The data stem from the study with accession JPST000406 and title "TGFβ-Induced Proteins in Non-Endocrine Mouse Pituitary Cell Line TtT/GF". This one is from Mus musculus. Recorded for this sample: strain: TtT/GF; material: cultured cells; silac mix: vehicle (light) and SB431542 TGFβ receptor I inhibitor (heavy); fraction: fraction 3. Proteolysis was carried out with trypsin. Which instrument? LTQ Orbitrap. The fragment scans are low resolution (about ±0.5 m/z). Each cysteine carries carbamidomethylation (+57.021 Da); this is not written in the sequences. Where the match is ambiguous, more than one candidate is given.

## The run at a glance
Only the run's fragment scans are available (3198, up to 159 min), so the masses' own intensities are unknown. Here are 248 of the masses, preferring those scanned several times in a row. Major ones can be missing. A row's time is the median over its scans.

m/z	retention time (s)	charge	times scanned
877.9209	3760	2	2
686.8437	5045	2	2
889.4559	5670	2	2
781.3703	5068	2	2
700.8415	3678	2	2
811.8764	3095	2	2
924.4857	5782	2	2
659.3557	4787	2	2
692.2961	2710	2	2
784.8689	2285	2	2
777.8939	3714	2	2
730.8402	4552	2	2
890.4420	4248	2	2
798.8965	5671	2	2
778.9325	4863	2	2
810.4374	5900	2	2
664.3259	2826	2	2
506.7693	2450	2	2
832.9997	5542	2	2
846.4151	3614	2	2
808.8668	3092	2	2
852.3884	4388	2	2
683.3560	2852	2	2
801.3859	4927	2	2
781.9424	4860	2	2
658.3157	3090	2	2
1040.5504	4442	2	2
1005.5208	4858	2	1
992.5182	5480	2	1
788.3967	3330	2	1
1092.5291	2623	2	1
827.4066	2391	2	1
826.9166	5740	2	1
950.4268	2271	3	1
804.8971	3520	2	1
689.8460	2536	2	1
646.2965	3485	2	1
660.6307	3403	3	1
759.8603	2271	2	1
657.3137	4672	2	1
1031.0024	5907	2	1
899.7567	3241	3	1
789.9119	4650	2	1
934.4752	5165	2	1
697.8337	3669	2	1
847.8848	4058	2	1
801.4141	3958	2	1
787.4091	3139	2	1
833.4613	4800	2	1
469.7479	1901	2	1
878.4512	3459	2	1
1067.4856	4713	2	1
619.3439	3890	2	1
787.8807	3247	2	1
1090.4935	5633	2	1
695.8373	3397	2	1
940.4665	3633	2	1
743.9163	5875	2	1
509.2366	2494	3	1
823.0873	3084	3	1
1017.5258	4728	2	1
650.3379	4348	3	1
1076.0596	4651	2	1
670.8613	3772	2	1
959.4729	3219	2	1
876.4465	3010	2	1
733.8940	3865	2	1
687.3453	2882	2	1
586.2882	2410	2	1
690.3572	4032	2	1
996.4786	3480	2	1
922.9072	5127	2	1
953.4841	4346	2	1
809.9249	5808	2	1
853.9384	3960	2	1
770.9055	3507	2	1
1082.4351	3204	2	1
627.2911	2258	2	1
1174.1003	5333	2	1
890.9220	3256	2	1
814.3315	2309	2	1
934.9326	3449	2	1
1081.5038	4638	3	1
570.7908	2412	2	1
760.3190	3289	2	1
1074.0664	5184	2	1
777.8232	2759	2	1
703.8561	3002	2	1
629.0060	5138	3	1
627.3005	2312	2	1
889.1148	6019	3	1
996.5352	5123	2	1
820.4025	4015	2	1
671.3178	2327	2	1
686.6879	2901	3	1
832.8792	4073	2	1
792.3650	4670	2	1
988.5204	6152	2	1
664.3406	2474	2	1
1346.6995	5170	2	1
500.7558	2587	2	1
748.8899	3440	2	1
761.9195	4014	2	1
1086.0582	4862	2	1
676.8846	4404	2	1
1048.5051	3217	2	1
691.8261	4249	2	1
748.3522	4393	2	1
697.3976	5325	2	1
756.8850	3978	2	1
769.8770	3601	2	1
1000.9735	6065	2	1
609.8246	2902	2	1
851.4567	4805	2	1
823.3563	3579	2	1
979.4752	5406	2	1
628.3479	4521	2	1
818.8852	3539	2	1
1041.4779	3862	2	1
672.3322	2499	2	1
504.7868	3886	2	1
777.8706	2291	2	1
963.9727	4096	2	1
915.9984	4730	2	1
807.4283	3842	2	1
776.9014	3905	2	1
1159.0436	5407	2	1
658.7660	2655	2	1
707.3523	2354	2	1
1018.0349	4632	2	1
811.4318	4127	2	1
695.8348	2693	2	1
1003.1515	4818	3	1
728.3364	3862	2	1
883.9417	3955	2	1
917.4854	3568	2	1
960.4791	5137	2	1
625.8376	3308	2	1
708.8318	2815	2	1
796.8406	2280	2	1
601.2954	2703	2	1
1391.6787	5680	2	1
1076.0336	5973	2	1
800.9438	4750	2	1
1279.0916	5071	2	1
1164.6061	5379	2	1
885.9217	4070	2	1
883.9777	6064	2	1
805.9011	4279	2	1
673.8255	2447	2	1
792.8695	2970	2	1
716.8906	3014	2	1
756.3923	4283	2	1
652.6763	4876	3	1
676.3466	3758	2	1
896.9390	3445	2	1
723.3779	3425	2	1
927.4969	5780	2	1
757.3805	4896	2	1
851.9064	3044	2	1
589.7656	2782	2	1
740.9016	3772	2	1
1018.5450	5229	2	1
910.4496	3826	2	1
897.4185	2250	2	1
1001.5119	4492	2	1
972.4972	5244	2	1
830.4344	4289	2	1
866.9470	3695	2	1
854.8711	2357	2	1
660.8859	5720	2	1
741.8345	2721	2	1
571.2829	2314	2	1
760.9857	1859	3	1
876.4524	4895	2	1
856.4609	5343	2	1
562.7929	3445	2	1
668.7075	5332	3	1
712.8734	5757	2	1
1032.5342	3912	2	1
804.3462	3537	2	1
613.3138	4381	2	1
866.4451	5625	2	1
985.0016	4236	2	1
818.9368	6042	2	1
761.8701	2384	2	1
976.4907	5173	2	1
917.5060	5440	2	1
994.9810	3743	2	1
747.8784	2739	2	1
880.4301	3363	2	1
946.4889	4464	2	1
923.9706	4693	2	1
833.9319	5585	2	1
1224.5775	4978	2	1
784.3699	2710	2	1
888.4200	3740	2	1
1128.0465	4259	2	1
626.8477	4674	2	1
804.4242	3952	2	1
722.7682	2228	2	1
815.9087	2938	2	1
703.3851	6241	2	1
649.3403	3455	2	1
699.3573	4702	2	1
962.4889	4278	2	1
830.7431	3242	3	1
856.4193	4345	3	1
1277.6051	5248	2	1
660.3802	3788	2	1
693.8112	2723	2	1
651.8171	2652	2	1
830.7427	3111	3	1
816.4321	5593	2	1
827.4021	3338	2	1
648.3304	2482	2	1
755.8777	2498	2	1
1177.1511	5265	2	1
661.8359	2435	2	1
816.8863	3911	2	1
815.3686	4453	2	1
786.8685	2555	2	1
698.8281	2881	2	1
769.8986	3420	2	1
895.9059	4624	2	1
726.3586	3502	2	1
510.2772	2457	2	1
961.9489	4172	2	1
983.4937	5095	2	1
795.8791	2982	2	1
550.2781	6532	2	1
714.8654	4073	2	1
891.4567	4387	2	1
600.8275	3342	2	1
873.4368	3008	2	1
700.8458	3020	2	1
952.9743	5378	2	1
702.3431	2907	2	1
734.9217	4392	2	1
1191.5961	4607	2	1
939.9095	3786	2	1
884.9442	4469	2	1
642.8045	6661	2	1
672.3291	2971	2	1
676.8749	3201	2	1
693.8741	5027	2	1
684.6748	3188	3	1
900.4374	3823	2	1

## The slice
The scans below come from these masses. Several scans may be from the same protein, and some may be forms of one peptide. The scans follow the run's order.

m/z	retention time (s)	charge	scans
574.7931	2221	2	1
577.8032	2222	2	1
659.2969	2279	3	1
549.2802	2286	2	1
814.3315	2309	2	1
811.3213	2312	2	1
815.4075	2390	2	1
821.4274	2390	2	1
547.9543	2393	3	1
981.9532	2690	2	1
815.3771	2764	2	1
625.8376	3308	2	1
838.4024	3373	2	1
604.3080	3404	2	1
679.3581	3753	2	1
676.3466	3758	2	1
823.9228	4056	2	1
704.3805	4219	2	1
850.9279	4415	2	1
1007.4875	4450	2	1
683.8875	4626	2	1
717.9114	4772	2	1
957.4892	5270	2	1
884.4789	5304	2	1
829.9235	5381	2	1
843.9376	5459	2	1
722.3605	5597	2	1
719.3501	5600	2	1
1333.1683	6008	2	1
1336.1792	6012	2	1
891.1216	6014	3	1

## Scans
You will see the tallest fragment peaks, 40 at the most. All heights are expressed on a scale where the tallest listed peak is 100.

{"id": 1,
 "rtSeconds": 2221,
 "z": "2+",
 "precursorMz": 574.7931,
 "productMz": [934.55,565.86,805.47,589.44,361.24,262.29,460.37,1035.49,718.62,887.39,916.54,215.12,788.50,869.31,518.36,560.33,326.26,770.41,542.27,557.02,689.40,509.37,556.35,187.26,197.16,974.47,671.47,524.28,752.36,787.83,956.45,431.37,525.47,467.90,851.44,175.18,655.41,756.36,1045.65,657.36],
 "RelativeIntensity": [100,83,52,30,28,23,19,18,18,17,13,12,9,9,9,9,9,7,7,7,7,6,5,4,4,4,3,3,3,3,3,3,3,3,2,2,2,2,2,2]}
Annotated peaks:
175.18 y1
187.26 a2
197.16 b2-H2O
215.12 b2
262.29 y2
326.26 b3-H2O
361.24 y3
431.37 b4
460.37 y4
467.90 y8^2
509.37 y9-H2O^2
518.36 y9^2
542.27 b5-H2O
560.33 b5
565.86 precursor-H2O^2
589.44 y5
671.47 b6-H2O
689.40 b6
718.62 y6
770.41 b7-H2O
788.50 b7 or y7-NH3
805.47 y7
887.39 b8
916.54 y8-H2O
934.55 y8
956.45 b9-H2O
974.47 b9
1035.49 y9
What it could be:
* ITESEEVVSR - 99%
From: Prelamin-A/C (Lmna, P48678)

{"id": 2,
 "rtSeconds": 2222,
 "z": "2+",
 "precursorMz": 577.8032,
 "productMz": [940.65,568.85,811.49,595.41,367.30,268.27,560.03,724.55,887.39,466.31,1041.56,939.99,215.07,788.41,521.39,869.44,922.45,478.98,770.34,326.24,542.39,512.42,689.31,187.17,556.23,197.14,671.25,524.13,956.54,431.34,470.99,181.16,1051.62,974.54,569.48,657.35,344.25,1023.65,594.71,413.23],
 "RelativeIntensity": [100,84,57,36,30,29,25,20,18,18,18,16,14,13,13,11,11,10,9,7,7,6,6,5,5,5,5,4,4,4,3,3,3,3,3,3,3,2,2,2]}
Compared with scan 1, the neutral mass is about 6.02 Da heavier. The peaks in common include that scan's b2, b4, b6, b8 and b9. Shifted by that mass: that scan's y1 to 181.16, y2 to 268.27, y3 to 367.30, y4 to 466.31, y5 to 595.41.
Annotated peaks:
181.16 y1
187.17 a2
197.14 b2-H2O
215.07 b2
268.27 y2
326.24 b3-H2O
344.25 b3
367.30 y3
413.23 b4-H2O
431.34 b4
466.31 y4
470.99 y8^2
512.42 y9-H2O^2
521.39 y9^2
542.39 b5-H2O
568.85 precursor-H2O^2
595.41 y5
671.25 b6-H2O
689.31 b6
724.55 y6
770.34 b7-H2O
788.41 b7
811.49 y7
869.44 b8-H2O
887.39 b8
922.45 y8-H2O
940.65 y8
956.54 b9-H2O
974.54 b9
1023.65 y9-H2O
1041.56 y9
What it could be:
* ITESEEVVSR[+6.0201] - 99%
From: Prelamin-A/C (Lmna, P48678)

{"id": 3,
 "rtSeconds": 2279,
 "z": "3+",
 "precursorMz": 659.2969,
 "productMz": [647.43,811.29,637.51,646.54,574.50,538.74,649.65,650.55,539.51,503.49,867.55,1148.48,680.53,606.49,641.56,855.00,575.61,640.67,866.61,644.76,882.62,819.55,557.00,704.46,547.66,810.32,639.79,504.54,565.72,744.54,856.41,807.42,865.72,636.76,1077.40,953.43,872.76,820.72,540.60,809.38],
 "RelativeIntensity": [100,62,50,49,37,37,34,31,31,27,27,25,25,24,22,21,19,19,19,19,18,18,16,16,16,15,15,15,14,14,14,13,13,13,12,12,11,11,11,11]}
Annotated peaks:
503.49 b9-H2O^2
574.50 b11-H2O^2
680.53 y6
704.46 b13-H2O^2
811.29 y15^2 or y7
819.55 b15-H2O^2
855.00 b16-H2O^2
867.55 y16^2
882.62 y8
953.43 y9
What it could be:
* QNLEGDHNDAAMETEAPK[+6.0201] - 75%
From: Heat shock 70 kDa protein 4L (Hspa4l, P48722), if the peptide is right

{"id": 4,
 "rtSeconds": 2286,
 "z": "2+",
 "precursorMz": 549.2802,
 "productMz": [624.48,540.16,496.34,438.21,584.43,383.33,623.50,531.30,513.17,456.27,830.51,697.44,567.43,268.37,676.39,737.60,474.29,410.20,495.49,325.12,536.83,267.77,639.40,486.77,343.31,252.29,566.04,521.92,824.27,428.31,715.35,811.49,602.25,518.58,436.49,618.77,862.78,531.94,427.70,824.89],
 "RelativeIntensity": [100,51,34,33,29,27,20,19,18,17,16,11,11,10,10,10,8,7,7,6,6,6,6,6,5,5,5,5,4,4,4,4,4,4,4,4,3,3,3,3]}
Annotated peaks:
268.37 y2
343.31 b4-H2O
383.33 y3
456.27 b5-H2O
474.29 b5
496.34 y4
531.30 b6
540.16 precursor-H2O^2
567.43 y5
584.43 b7-H2O
602.25 b7
624.48 y6
697.44 b8-H2O
715.35 b8
737.60 y7
830.51 b9
What it could be:
* EGSSIGAIDSR[+6.0201] - 99%
From: Citrate synthase, mitochondrial (Cs, Q9CZU6)

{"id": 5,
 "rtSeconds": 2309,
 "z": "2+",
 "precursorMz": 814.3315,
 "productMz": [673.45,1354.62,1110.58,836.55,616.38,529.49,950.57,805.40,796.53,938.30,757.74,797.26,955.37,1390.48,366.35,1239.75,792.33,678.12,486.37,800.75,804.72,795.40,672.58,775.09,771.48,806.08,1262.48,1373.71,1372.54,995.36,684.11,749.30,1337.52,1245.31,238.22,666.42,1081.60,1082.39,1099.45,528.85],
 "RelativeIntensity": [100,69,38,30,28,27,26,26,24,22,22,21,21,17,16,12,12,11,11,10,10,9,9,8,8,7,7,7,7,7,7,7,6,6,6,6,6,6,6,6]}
Annotated peaks:
238.22 y2
366.35 y3
529.49 y4
616.38 y5
673.45 y6
678.12 y11^2 or b5
757.74 y12^2
792.33 b6
805.40 precursor-H2O^2
836.55 y7
938.30 b7-NH3
950.57 y8
955.37 b7
995.36 b8-NH3
1081.60 b9-H2O
1099.45 b9
1110.58 y9
1239.75 y10
1262.48 b10
1337.52 y11-NH3
1354.62 y11
1372.54 b11-H2O
1373.71 b11-NH3
1390.48 b11
What it could be:
* ICDECNYGSYQGR[+6.0201] - 99%
From: PHD finger-like domain-containing protein 5A (Phf5a, P83870)

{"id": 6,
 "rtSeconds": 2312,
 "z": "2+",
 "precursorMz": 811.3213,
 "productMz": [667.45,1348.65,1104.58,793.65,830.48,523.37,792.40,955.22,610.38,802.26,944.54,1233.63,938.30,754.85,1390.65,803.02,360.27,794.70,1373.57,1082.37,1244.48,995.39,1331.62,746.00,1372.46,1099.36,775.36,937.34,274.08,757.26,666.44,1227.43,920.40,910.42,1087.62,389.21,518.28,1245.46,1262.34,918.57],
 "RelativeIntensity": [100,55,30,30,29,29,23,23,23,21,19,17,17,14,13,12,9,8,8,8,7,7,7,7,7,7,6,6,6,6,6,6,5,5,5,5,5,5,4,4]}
Relative to scan 5, this peptide measures about 6.02 Da lighter. The peaks in common include that scan's b6, b9 and b11. Moved by the same mass: that scan's y3 to 360.27, y4 to 523.37, y5 to 610.38, y6 to 667.45, y7 to 830.48.
Annotated peaks:
360.27 y3
389.21 b3
518.28 b4
523.37 y4
610.38 y5
667.45 y6
746.00 y12-H2O^2
754.85 y12^2
775.36 b6-NH3
792.40 b6
802.26 precursor-H2O^2
830.48 y7
937.34 b7-H2O
944.54 y8
995.39 b8-NH3
1082.37 b9-NH3
1087.62 y9-NH3
1099.36 b9
1104.58 y9
1233.63 y10
1244.48 b10-H2O
1331.62 y11-NH3
1348.65 y11
1372.46 b11-H2O
1373.57 b11-NH3
1390.65 b11
What it could be:
* ICDECNYGSYQGR - 99%
From: PHD finger-like domain-containing protein 5A (Phf5a, P83870)

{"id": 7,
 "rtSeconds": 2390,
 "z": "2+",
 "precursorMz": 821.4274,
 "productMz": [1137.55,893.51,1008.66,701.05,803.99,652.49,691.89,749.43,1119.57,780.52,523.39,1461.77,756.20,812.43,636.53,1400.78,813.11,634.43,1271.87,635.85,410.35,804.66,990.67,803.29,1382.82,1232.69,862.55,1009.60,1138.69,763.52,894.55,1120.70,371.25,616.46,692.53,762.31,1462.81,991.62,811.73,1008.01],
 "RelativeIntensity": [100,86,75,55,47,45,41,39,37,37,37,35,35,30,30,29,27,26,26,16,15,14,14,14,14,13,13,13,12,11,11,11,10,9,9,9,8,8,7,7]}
Annotated peaks:
371.25 b3
410.35 y3
523.39 y4
616.46 b5-H2O
634.43 b5
636.53 y10^2
652.49 y5
701.05 y11^2
749.43 b6
763.52 y6-NH3
780.52 y6
812.43 precursor-H2O^2
862.55 b7
893.51 y7
894.55 y7 13C
990.67 b8
1008.66 y8
1009.60 y8 13C
1119.57 b9
1120.70 b9 13C
1137.55 y9
1138.69 y9 13C
1232.69 b10
1271.87 y10
1382.82 y11-H2O
1400.78 y11
1461.77 b12
1462.81 b12 13C
What it could be:
* LQEK[+6.0201]EDLQELNDR[+6.0201] - 99%
From: Prelamin-A/C (Lmna, P48678)

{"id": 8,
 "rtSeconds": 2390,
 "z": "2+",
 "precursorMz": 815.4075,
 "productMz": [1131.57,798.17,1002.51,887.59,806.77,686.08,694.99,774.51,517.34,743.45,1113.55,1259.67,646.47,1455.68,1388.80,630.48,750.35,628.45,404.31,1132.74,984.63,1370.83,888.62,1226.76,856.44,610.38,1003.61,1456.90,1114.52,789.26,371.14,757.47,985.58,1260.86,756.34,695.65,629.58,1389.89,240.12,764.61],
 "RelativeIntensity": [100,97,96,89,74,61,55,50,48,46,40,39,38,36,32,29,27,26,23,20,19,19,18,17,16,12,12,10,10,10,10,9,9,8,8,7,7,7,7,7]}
Relative to scan 7, the neutral mass is about 12.04 Da lighter. Recurring here: scan 7's b3. Shifted by that mass, divided by the ion's charge: that scan's y10 to 1259.67, y10^2 to 630.48, y11 to 1388.80, y11^2 to 694.99.
Annotated peaks:
371.14 b3
404.31 y3
517.34 y4
610.38 b5-H2O
628.45 b5
629.58 b5 13C
630.48 y10^2
646.47 y5
686.08 y11-H2O^2
694.99 y11^2
743.45 b6
756.34 y6-H2O
757.47 y6-NH3
774.51 y6
806.77 precursor-H2O^2
856.44 b7
887.59 y7
888.62 y7 13C
984.63 b8
1002.51 y8
1003.61 y8 13C
1113.55 b9
1114.52 b9 13C
1131.57 y9
1132.74 y9 13C
1226.76 b10
1259.67 y10
1260.86 y10 13C
1370.83 y11-H2O
1388.80 y11
1389.89 y11 13C
1455.68 b12
What it could be:
* LQEKEDLQELNDR - 99%
From: Prelamin-A/C (Lmna, P48678)

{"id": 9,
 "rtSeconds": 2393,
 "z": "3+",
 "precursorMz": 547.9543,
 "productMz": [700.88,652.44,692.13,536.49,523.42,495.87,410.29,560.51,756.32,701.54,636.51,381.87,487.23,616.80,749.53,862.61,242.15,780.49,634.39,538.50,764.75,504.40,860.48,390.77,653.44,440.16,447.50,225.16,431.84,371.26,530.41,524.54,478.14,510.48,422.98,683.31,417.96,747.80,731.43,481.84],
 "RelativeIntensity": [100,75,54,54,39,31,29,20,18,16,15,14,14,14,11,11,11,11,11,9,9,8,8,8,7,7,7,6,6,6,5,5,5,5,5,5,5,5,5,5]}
The same neutral mass as scan 7, in a different charge state and at about the same time. Shared peaks include scan 7's b6, b7, y3, y4, y5, y6, y10^2 and y11^2.
Annotated peaks:
225.16 b2-NH3
242.15 b2
371.26 b3
381.87 y6-H2O^2
390.77 y6^2
410.29 y3
422.98 b7-H2O^2
431.84 b7^2
447.50 y7^2
495.87 b8^2
523.42 y4
524.54 y4 13C
560.51 b9^2 or y9-H2O^2
616.80 b10^2
634.39 b5
636.51 y10^2
652.44 y5
653.44 y5 13C
692.13 y11-H2O^2
700.88 y11^2
749.53 b6
780.49 y6
862.61 b7
What it could be:
* LQEK[+6.0201]EDLQELNDR[+6.0201] - 99%
From: Prelamin-A/C (Lmna, P48678)

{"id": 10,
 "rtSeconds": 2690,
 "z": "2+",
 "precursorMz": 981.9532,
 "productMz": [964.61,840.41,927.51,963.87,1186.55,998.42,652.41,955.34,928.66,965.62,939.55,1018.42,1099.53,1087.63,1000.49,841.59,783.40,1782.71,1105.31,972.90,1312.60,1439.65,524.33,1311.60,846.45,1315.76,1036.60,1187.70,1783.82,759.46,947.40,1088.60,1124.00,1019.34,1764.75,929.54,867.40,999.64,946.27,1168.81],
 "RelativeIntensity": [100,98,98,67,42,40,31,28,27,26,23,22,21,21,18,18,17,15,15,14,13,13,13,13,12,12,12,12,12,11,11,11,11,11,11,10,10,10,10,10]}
Annotated peaks:
524.33 y4
652.41 y5
759.46 b8-H2O
783.40 y6
840.41 y7
841.59 y7 13C
846.45 b9-H2O
927.51 y8
928.66 y8 13C
947.40 b10-H2O
972.90 precursor-H2O^2
998.42 y9
1018.42 b11-H2O
1019.34 b11-H2O 13C
1036.60 b11
1099.53 y10
1186.55 y11
1187.70 y11 13C
1311.60 b14
1312.60 b14 13C
1315.76 y12
1439.65 b15
1764.75 b18-H2O
1782.71 b18
1783.82 b18 13C
What it could be:
* SATLSSTESTASGMQDEVR[+6.0201] - 99%
From: A-kinase anchor protein 12 (Akap12, Q9WTQ5)

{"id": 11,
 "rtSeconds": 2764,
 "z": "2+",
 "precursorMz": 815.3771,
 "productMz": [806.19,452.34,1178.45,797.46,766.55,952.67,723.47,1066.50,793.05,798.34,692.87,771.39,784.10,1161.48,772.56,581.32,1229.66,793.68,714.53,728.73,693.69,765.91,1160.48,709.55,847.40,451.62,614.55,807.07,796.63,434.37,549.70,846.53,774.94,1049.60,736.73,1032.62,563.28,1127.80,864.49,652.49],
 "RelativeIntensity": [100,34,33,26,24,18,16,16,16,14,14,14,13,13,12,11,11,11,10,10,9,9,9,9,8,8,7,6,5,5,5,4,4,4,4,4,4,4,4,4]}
Annotated peaks:
434.37 y4-H2O
452.34 y4
563.28 y5-H2O
581.32 y5
652.49 y6
709.55 y7
714.53 y13-H2O^2
723.47 y13^2
766.55 y8
806.19 precursor-H2O^2
846.53 b7-H2O
847.40 b7-NH3
864.49 b7
952.67 y9
1032.62 b10-NH3
1066.50 y10
1160.48 b11-H2O
1161.48 b11-NH3
1178.45 b11
1229.66 y11
What it could be:
* LASEYNWGGAEPSDK[+6.0201] - 99%
From: N-terminal kinase-like protein (Scyl1, Q9EQC5)

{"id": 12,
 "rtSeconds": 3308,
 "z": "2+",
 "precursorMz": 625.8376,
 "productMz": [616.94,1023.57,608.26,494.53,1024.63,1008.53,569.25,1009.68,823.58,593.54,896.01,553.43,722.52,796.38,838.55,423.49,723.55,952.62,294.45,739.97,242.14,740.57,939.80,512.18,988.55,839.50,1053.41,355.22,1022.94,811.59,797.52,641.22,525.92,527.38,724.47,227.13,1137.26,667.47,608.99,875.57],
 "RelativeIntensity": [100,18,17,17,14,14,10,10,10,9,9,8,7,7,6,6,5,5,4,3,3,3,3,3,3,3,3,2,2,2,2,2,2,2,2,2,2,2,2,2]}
Annotated peaks:
294.45 y2
423.49 y3
494.53 y4
593.54 y5
616.94 precursor-H2O^2
722.52 y6
740.57 b7-NH3
811.59 b8-NH3
823.58 y7
952.62 y8
What it could be:
* QGLETEVAELR[+6.0201] - 99%
From: Lamin-B2 (Lmnb2, P21619)

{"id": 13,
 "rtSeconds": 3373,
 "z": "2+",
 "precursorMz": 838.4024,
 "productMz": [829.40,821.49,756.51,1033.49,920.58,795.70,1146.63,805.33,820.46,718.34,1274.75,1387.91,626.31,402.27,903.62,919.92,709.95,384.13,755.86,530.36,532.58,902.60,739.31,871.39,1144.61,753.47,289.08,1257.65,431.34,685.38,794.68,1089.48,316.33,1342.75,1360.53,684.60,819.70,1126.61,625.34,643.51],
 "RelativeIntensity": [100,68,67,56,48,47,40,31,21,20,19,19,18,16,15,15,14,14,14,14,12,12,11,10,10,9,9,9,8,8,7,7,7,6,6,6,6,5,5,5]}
Annotated peaks:
289.08 b2
316.33 y2
384.13 b3-H2O
402.27 b3
530.36 b4
532.58 y4
625.34 b5-H2O
626.31 b5-NH3
685.38 y12-H2O^2
718.34 y6
739.31 b6-NH3
756.51 b6
805.33 y7
829.40 precursor-H2O^2
871.39 b7
902.60 y8-H2O
920.58 y8
1033.49 y9
1126.61 b10-H2O
1144.61 b10
1146.63 y10
1257.65 y11-NH3
1274.75 y11
1342.75 b12-H2O
1360.53 b12
1387.91 y12
What it could be:
* CQLQLLDSGESEYK[+6.0201] - 99%
From: Protein mono-ADP-ribosyltransferase PARP3 (Parp3, Q3ULW8)

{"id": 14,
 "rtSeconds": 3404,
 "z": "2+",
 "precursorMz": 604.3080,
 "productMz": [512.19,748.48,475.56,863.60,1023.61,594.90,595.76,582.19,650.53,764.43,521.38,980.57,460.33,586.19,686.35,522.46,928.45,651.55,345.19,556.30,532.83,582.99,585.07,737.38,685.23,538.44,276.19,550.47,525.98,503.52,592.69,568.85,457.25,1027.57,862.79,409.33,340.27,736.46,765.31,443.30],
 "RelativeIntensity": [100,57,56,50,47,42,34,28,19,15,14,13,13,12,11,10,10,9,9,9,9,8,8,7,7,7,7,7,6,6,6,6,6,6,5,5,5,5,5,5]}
Annotated peaks:
345.19 b3
409.33 y3
443.30 b4-NH3
460.33 b4
503.52 y8-H2O^2
512.19 y8^2
521.38 y4-NH3
538.44 y4
568.85 y9^2
594.90 precursor-H2O^2
748.48 y6
863.60 y7
928.45 b8
1023.61 y8
1027.57 b9
What it could be:
* ALCDPLEEVR[+6.0201] - 99%
From: Stalled ribosome sensor GCN1 (Gcn1, E9PVA8)

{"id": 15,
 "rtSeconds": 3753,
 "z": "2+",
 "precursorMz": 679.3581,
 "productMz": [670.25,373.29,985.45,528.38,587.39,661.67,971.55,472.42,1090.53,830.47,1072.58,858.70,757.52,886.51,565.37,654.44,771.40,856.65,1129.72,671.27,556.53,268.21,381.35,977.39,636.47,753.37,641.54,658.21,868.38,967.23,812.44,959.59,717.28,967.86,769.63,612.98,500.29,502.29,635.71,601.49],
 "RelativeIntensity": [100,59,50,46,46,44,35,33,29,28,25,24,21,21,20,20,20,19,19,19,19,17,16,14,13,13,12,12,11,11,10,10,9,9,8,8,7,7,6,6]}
Annotated peaks:
268.21 y2 or b3-H2O
381.35 y3
502.29 b5
528.38 y4
556.53 y10-H2O^2
565.37 y10^2
612.98 y11-H2O^2
641.54 y5
670.25 precursor-H2O^2
717.28 b7
769.63 y6
812.44 b8-H2O
830.47 b8
856.65 y7
971.55 y8
977.39 b9
1072.58 y9 or b10-H2O
1090.53 b10
1129.72 y10
What it could be:
* DLGTDSQIFISR[+6.0201] - 99%
From: Rab GDP dissociation inhibitor beta (Gdi2, Q61598)

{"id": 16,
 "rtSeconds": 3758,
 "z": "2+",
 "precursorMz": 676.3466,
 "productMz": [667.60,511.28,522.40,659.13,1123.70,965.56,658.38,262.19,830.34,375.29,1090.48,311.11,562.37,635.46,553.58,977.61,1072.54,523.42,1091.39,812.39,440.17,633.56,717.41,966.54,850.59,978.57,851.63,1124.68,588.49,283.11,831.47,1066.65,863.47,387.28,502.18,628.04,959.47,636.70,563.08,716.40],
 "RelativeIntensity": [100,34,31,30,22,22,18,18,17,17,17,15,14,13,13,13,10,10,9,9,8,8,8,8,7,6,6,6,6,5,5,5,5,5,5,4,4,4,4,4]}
Compared with scan 15, this peptide measures about 6.02 Da lighter. Shared peaks include scan 15's b5, b7, b8, b9 and b10. Moved by the same mass: scan 15's y3 to 375.29, y4 to 522.40, y5 to 635.46, y7 to 850.59, y8 to 965.56.
Annotated peaks:
262.19 y2
375.29 y3
387.28 b4
502.18 b5
522.40 y4
523.42 y4 13C
553.58 y10-H2O^2
562.37 y10^2
635.46 y5
667.60 precursor-H2O^2
717.41 b7
812.39 b8-H2O
830.34 b8
831.47 b8 13C
850.59 y7
959.47 b9-H2O
965.56 y8
966.54 y8 13C
977.61 b9
978.57 b9 13C
1066.65 y9
1072.54 b10-H2O
1090.48 b10
1091.39 b10 13C
1123.70 y10
1124.68 y10 13C
What it could be:
* DLGTDSQIFISR - 99%
From: Rab GDP dissociation inhibitor beta (Gdi2, Q61598)

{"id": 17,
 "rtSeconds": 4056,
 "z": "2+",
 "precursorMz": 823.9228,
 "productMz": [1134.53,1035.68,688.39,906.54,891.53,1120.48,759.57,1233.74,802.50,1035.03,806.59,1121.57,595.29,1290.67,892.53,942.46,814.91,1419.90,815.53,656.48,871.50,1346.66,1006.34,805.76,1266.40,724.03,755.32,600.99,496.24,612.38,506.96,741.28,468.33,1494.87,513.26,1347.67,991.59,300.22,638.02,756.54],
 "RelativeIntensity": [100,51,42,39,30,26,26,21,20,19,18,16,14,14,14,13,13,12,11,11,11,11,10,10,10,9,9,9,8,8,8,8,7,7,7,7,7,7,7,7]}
Annotated peaks:
496.24 b5-NH3
513.26 b5
595.29 b6-NH3
612.38 b6
688.39 y6
741.28 b7
759.57 y7
814.91 precursor-H2O^2
871.50 b8-NH3
906.54 y8
942.46 b9-NH3
1035.68 y9
1134.53 y10
1233.74 y11
1290.67 y12
1419.90 y13
1494.87 b14
What it could be:
* LNEGVVEFASYGDLK[+6.0201] - 99%
From: Serine/arginine-rich splicing factor 5 (Srsf5, O35326)

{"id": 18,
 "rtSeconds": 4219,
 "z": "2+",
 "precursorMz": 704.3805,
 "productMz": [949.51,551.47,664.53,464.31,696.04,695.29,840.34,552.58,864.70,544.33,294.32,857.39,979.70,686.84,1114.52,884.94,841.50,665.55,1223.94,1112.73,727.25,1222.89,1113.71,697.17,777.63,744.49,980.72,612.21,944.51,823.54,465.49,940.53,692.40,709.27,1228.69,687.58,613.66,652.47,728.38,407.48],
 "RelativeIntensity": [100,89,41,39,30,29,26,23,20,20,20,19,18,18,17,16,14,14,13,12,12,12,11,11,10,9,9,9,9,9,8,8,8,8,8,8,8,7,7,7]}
Annotated peaks:
294.32 y2
407.48 y3
464.31 y4
465.49 y4 13C
544.33 b5
551.47 y5
552.58 y5 13C
612.21 y11^2
664.53 y6
665.55 y6 13C
695.29 precursor-H2O^2
744.49 b7
777.63 y7
857.39 b8
864.70 y8
944.51 b9
979.70 y9
980.72 y9 13C
1114.52 b11
1222.89 y11
What it could be:
* ANDQDSLISGILR[+6.0201] - 99%
From: TBC1 domain family member 15 (Tbc1d15, Q9CXF4)

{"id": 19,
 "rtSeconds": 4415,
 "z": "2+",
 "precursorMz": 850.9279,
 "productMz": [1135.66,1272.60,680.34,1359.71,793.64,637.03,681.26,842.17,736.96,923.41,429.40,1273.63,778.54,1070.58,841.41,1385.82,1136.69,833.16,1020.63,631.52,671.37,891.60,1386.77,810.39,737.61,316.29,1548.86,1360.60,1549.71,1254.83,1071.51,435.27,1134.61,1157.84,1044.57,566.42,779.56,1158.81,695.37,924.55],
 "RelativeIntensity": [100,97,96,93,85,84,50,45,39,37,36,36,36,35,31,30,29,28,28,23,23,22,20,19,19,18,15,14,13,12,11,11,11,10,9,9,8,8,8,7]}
Annotated peaks:
316.29 y2
429.40 y3 or b4
566.42 b5
631.52 y5
637.03 y10^2 or b11^2
671.37 y11-H2O^2
680.34 y11^2
736.96 y12^2
778.54 y6
779.56 y6 13C
793.64 y13^2
810.39 b7
842.17 precursor-H2O^2
891.60 y7
923.41 b8
924.55 b8 13C
1020.63 y8
1070.58 b9
1071.51 b9 13C
1135.66 y9
1136.69 y9 13C
1157.84 b10
1158.81 b10 13C
1254.83 b11-H2O or y10-H2O
1272.60 y10 or b11
1359.71 y11
1360.60 y11 13C
1385.82 b12
1386.77 b12 13C
1548.86 b13
1549.71 b13 13C
What it could be:
* DLISHDELFSDIYK[+6.0201] - 99%
From: Translationally-controlled tumor protein (Tpt1, P63028)

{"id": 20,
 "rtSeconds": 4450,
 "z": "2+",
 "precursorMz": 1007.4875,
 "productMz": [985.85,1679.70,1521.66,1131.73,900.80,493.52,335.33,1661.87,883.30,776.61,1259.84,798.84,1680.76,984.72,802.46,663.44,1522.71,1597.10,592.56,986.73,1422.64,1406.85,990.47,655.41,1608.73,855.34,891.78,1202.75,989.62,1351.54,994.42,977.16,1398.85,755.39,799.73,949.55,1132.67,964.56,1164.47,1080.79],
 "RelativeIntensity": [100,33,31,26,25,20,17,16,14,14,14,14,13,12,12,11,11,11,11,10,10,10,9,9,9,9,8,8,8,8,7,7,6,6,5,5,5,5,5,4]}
Annotated peaks:
335.33 y3
493.52 y5
592.56 y6
663.44 y7
755.39 b6
776.61 y8
855.34 a8
883.30 b8
984.72 y10-H2O
994.42 b9-H2O
1131.73 y11
1132.67 y11 13C
1202.75 y12
1259.84 y13
1351.54 b12
1406.85 y14
1422.64 b13
1521.66 b14
1522.71 b14 13C
1608.73 b15
1661.87 b16-H2O
1679.70 b16
1680.76 b16 13C
What it could be:
* AFMEEFGAEPELAVSAPGR[+6.0201] - 99%
From: Galactokinase (Galk1, Q9R0N0)

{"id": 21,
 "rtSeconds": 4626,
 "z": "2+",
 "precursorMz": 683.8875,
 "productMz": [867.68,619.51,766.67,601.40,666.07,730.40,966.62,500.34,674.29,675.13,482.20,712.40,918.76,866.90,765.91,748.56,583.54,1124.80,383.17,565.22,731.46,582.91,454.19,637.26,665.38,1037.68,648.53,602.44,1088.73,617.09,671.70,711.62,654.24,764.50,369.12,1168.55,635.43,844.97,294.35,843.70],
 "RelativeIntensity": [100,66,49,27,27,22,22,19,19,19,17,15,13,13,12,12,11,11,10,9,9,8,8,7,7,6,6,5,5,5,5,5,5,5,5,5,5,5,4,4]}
Annotated peaks:
294.35 y2
383.17 b4-H2O
482.20 b5-H2O
500.34 b5
583.54 b6-H2O
601.40 b6
619.51 y5
730.40 b7-H2O
731.46 b7-H2O 13C
748.56 b7
766.67 y6
867.68 y7
966.62 y8
1037.68 y9
1124.80 y10
1168.55 b11-H2O
What it could be:
* ELSAVTFPDIIR[+6.0201] - 99%
From: Signal transducer and activator of transcription 1 (Stat1, P42225)

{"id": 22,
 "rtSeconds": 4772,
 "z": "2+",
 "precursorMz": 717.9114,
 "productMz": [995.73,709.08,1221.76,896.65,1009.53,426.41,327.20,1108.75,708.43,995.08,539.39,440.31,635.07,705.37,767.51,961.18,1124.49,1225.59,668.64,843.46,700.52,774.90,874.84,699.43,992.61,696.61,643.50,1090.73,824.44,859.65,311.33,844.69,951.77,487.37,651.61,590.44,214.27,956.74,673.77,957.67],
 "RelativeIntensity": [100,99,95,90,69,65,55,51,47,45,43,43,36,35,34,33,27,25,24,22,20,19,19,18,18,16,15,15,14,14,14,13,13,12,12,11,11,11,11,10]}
Annotated peaks:
214.27 b2
311.33 y3
327.20 b3
426.41 y4
440.31 b4
539.39 y5 or b5
668.64 b6
709.08 precursor-H2O^2
767.51 y7
896.65 y8 or b8
992.61 b9-NH3
995.73 y9
1009.53 b9
1090.73 y10-H2O
1108.75 y10
1124.49 b10
1221.76 y11
1225.59 b11
What it could be:
* NVLIVEDIIDTGK[+6.0201] - 99%
From: Hypoxanthine-guanine phosphoribosyltransferase (Hprt1, P00493)

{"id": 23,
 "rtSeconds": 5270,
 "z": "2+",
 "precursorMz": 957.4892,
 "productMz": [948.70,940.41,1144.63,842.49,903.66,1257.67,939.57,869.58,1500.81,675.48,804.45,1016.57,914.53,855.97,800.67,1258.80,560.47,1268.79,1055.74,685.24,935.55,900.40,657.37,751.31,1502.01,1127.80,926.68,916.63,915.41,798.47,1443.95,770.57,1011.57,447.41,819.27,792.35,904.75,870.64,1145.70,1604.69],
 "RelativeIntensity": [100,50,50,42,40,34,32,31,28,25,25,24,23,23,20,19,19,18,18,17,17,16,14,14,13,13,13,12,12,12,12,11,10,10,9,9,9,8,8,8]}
Annotated peaks:
447.41 y3
560.47 y4
657.37 b6
675.48 y5
770.57 b7
800.67 y13^2
804.45 y6
903.66 y7
904.75 y7 13C
948.70 precursor-H2O^2
1011.57 b9
1016.57 y8
1144.63 y9
1145.70 y9 13C
1257.67 y10
1258.80 y10 13C
1443.95 y11
1500.81 y12
1502.01 y12 13C
1604.69 b14
What it could be:
* DAQVGWIQIVEDLHER[+6.0201] - 90%
From: Rab3 GTPase-activating protein non-catalytic subunit (Rab3gap2, Q8BMG7)

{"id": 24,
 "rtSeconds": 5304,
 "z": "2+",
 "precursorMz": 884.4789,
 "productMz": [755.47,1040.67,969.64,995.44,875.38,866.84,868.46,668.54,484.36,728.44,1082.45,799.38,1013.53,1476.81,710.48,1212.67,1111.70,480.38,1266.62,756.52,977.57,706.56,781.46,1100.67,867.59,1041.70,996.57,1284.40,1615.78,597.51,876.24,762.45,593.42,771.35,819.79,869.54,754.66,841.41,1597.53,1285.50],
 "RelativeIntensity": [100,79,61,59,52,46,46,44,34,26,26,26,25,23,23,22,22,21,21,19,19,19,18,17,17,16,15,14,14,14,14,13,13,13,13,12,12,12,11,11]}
Annotated peaks:
484.36 y4
597.51 y5
668.54 y6
710.48 b7-H2O
728.44 b7
755.47 y7
756.52 y7 13C
762.45 y15-H2O^2
781.46 b8-H2O
799.38 b8
868.46 y8
869.54 y8 13C
875.38 precursor-H2O^2
969.64 y9
1013.53 b10
1040.67 y10
1041.70 y10 13C
1100.67 b11
1111.70 y11
1212.67 y12
1615.78 b16
What it could be:
* LLAEETAATISAIEAMK[+6.0201] - 99%
From: Myosin phosphatase Rho-interacting protein (Mprip, P97434)

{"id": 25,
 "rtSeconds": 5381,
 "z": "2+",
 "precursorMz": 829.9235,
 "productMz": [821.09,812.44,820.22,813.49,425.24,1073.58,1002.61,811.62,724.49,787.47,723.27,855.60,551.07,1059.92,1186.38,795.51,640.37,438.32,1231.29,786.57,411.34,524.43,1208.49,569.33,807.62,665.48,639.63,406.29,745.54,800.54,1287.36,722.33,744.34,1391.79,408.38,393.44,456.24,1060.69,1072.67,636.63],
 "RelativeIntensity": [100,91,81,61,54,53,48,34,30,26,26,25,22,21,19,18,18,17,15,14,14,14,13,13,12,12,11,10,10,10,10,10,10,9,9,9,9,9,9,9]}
Annotated peaks:
411.34 y3
456.24 b5-NH3
524.43 y4
569.33 b6-NH3
640.37 b7-NH3
724.49 y6
786.57 b8-H2O
787.47 b8-NH3
821.09 precursor-H2O^2
855.60 y7
1002.61 y8
1073.58 y9
What it could be:
* QGADTLAFMSLLEEK[+6.0201] - 99%
From: Metaxin-1 (Mtx1, P47802)

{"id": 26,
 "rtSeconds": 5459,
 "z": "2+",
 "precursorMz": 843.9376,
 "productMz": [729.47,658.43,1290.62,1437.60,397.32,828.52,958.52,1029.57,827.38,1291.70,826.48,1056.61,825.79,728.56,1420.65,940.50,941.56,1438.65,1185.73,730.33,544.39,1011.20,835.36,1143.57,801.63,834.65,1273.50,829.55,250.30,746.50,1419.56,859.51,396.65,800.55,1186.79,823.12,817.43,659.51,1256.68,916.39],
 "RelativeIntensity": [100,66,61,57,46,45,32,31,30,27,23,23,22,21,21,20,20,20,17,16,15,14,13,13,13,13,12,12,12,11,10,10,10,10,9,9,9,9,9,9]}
Annotated peaks:
250.30 y2
397.32 y3
544.39 y4
658.43 y5
659.51 y5 13C
729.47 y6
730.33 y6 13C
746.50 b7
828.52 y7
829.55 y7 13C
859.51 b8
940.50 b9-H2O
941.56 y8
958.52 b9
1029.57 b10
1056.61 y9
1143.57 b11
1185.73 y10
1186.79 y10 13C
1256.68 y11
1290.62 b12
1291.70 b12 13C
1420.65 b13-NH3
1437.60 b13
1438.65 b13 13C
What it could be:
* ITSEAEDLVANFFPK[+6.0201] - 99%
From: Proteasome activator complex subunit 3 (Psme3, P61290)

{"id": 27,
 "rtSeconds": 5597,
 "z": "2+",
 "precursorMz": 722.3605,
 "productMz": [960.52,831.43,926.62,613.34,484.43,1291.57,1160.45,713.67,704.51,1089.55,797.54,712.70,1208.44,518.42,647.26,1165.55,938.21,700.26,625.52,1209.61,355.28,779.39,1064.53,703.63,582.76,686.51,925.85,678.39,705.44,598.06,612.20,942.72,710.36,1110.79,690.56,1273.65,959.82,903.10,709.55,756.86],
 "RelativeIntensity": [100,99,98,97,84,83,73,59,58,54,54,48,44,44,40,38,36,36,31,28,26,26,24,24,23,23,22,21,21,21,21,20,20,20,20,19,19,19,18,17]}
Annotated peaks:
355.28 y3
484.43 y4
518.42 b5
613.34 y5
647.26 b6
713.67 precursor-H2O^2
779.39 y7-H2O
797.54 y7
831.43 b8
926.62 y8
960.52 b9
1089.55 b10
1110.79 y10
1160.45 b11
1273.65 b12-H2O
1291.57 b12
What it could be:
* GFEALEALEEAMK[+6.0201] - 99%
From: Protein mono-ADP-ribosyltransferase PARP3 (Parp3, Q3ULW8)

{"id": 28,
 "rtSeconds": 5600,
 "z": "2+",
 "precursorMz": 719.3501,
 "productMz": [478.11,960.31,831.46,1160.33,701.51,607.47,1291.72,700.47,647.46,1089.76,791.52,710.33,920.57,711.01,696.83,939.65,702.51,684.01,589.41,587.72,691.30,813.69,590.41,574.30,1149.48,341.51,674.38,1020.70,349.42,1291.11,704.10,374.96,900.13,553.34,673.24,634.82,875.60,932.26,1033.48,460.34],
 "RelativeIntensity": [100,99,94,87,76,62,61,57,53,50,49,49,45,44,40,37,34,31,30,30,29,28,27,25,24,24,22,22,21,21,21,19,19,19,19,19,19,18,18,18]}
Compared with scan 27, this peptide measures about 6.02 Da lighter. The peaks in common include that scan's b6, b8, b10 and b12. Shifted by that mass: that scan's y3 to 349.42, y4 to 478.11, y5 to 607.47, y7 to 791.52, y8 to 920.57.
Annotated peaks:
349.42 y3
460.34 y4-H2O
478.11 y4
589.41 y5-H2O
607.47 y5
647.46 b6
691.30 y12^2
700.47 b7-H2O
710.33 precursor-H2O^2
791.52 y7
813.69 b8-H2O
831.46 b8
920.57 y8
1033.48 y9
1089.76 b10
1291.72 b12
What it could be:
* GFEALEALEEAMK - 99%
From: Protein mono-ADP-ribosyltransferase PARP3 (Parp3, Q3ULW8)

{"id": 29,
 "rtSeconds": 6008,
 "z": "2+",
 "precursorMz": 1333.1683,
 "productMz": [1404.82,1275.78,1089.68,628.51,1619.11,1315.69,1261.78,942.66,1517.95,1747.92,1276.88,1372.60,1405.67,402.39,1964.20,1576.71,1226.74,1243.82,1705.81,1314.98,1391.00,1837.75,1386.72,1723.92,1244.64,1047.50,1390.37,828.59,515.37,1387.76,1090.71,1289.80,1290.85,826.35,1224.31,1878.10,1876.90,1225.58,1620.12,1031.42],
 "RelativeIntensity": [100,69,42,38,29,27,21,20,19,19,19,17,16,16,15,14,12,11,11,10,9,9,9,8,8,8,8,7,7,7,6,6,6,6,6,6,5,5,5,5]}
Annotated peaks:
402.39 y4
515.37 y5
628.51 y6
828.59 y8
942.66 y9
1047.50 b10
1089.68 y10
1090.71 y10 13C
1224.31 y23-H2O^2
1243.82 b12-H2O
1261.78 b12
1275.78 y12
1276.88 y12 13C
1372.60 b13-H2O
1386.72 y13-H2O
1391.00 b13
1404.82 y13
1405.67 y13 13C
1517.95 y14
1576.71 b15
1619.11 y15
1620.12 y15 13C
1705.81 b16-H2O
1723.92 b16
1747.92 y16
1837.75 b17
1876.90 y17
1964.20 y18
What it could be:
* VTAQSTNSEETIEGEFNTVLLAVGR - 99%
From: Thioredoxin reductase 1, cytoplasmic (Txnrd1, Q9JMH6)

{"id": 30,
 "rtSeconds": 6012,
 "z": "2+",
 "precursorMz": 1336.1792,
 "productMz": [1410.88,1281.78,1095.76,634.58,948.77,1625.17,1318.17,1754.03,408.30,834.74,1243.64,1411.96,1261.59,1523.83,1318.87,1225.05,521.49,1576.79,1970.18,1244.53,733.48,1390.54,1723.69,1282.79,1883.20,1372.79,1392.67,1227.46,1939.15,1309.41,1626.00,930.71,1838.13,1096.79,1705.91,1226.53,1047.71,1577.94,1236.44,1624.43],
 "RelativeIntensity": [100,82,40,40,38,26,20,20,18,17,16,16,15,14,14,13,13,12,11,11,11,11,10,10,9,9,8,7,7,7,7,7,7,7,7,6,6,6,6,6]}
Compared with scan 29, the neutral mass is about 6.02 Da heavier. Recurring here: that scan's b10, b12, b13, b15, b16 and b17. Moved by the same mass: scan 29's y4 to 408.30, y5 to 521.49, y6 to 634.58, y8 to 834.74, y9 to 948.77.
Annotated peaks:
408.30 y4
521.49 y5
634.58 y6
733.48 y7
834.74 y8
930.71 y9-H2O
948.77 y9
1047.71 b10
1095.76 y10
1096.79 y10 13C
1225.05 y11
1227.46 y23-H2O^2
1236.44 y23^2
1243.64 b12-H2O
1244.53 b12-H2O 13C
1261.59 b12
1281.78 y12
1282.79 y12 13C
1372.79 b13-H2O
1390.54 b13
1392.67 y13-H2O
1410.88 y13
1411.96 y13 13C
1523.83 y14
1576.79 b15
1577.94 b15 13C
1625.17 y15
1626.00 y15 13C
1705.91 b16-H2O
1723.69 b16
1754.03 y16
1838.13 b17
1883.20 y17
1939.15 b18
1970.18 y18
What it could be:
* VTAQSTNSEETIEGEFNTVLLAVGR[+6.0201] - 99%
From: Thioredoxin reductase 1, cytoplasmic (Txnrd1, Q9JMH6)

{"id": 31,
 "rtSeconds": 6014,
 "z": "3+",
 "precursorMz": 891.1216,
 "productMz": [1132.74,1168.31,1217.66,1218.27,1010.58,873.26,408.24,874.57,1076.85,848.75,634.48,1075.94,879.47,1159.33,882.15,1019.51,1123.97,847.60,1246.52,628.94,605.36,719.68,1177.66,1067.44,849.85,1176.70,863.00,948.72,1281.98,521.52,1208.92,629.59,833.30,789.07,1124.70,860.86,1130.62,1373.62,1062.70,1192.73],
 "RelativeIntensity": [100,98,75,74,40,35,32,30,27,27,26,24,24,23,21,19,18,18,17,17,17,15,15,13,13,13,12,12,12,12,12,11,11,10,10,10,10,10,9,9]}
Same neutral mass as scan 30, at another charge and at about the same time. The peaks in common include that scan's y4, y5, y6 and y9.
Annotated peaks:
408.24 y4
521.52 y5
634.48 y6
789.07 b15^2
948.72 y9
1010.58 b19-H2O^2
1019.51 b19^2 or a10
1075.94 b20^2
1130.62 b11-H2O
1132.74 b21^2
1159.33 b22-H2O^2
1168.31 b22^2
1217.66 b23^2
1246.52 b24^2
What it could be:
* VTAQSTNSEETIEGEFNTVLLAVGR[+6.0201] - 90%
From: Thioredoxin reductase 1, cytoplasmic (Txnrd1, Q9JMH6)

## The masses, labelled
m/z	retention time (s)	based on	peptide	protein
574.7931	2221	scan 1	ITESEEVVSR	Lmna
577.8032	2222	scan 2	ITESEEVVSR[+6.0201]	Lmna
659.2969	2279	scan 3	QNLEGDHNDAAMETEAPK[+6.0201] (uncertain)	Hspa4l, if the peptide is right
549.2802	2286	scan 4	EGSSIGAIDSR[+6.0201]	Cs
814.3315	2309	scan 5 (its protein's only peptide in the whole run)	ICDECNYGSYQGR[+6.0201]	Phf5a (rests on one peptide)
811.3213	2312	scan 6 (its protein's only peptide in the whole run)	ICDECNYGSYQGR	Phf5a (rests on one peptide)
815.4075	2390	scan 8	LQEKEDLQELNDR	Lmna
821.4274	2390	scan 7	LQEK[+6.0201]EDLQELNDR[+6.0201]	Lmna
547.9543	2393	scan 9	LQEK[+6.0201]EDLQELNDR[+6.0201]	Lmna
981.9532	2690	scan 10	SATLSSTESTASGMQDEVR[+6.0201]	Akap12
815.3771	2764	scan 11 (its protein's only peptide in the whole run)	LASEYNWGGAEPSDK[+6.0201]	Scyl1 (rests on one peptide)
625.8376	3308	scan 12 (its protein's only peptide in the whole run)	QGLETEVAELR[+6.0201]	Lmnb2 (rests on one peptide)
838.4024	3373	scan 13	CQLQLLDSGESEYK[+6.0201]	Parp3
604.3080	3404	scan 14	ALCDPLEEVR[+6.0201]	Gcn1
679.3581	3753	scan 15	DLGTDSQIFISR[+6.0201]	Gdi2
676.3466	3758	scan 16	DLGTDSQIFISR	Gdi2
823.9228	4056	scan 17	LNEGVVEFASYGDLK[+6.0201]	Srsf5
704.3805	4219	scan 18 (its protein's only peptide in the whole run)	ANDQDSLISGILR[+6.0201]	Tbc1d15 (rests on one peptide)
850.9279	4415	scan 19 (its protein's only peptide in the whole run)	DLISHDELFSDIYK[+6.0201]	Tpt1 (rests on one peptide)
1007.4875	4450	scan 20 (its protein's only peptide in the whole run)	AFMEEFGAEPELAVSAPGR[+6.0201]	Galk1 (rests on one peptide)
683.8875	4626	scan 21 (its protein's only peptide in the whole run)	ELSAVTFPDIIR[+6.0201]	Stat1 (rests on one peptide)
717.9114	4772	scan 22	NVLIVEDIIDTGK[+6.0201]	Hprt1
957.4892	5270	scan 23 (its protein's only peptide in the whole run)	DAQVGWIQIVEDLHER[+6.0201]	Rab3gap2 (rests on one peptide)
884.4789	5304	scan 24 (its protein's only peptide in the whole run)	LLAEETAATISAIEAMK[+6.0201]	Mprip (rests on one peptide)
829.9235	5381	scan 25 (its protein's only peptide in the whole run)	QGADTLAFMSLLEEK[+6.0201]	Mtx1 (rests on one peptide)
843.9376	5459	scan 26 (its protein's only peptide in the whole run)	ITSEAEDLVANFFPK[+6.0201]	Psme3 (rests on one peptide)
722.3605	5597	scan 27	GFEALEALEEAMK[+6.0201]	Parp3
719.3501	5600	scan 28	GFEALEALEEAMK	Parp3
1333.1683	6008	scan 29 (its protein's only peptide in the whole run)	VTAQSTNSEETIEGEFNTVLLAVGR	Txnrd1 (rests on one peptide)
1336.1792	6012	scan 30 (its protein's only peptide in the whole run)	VTAQSTNSEETIEGEFNTVLLAVGR[+6.0201]	Txnrd1 (rests on one peptide)
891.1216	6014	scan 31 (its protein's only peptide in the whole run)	VTAQSTNSEETIEGEFNTVLLAVGR[+6.0201]	Txnrd1 (rests on one peptide)

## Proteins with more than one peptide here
- Scans 1, 2, 7, 8 and 9: 2 peptides of Prelamin-A/C (Lmna, P48678). These scans cover residues 29-41 and 63-72 of its 665 residues.
- Scans 13, 27 and 28: 2 peptides of Protein mono-ADP-ribosyltransferase PARP3 (Parp3, Q3ULW8). These scans cover residues 228-240 and 324-337 of its 533 residues.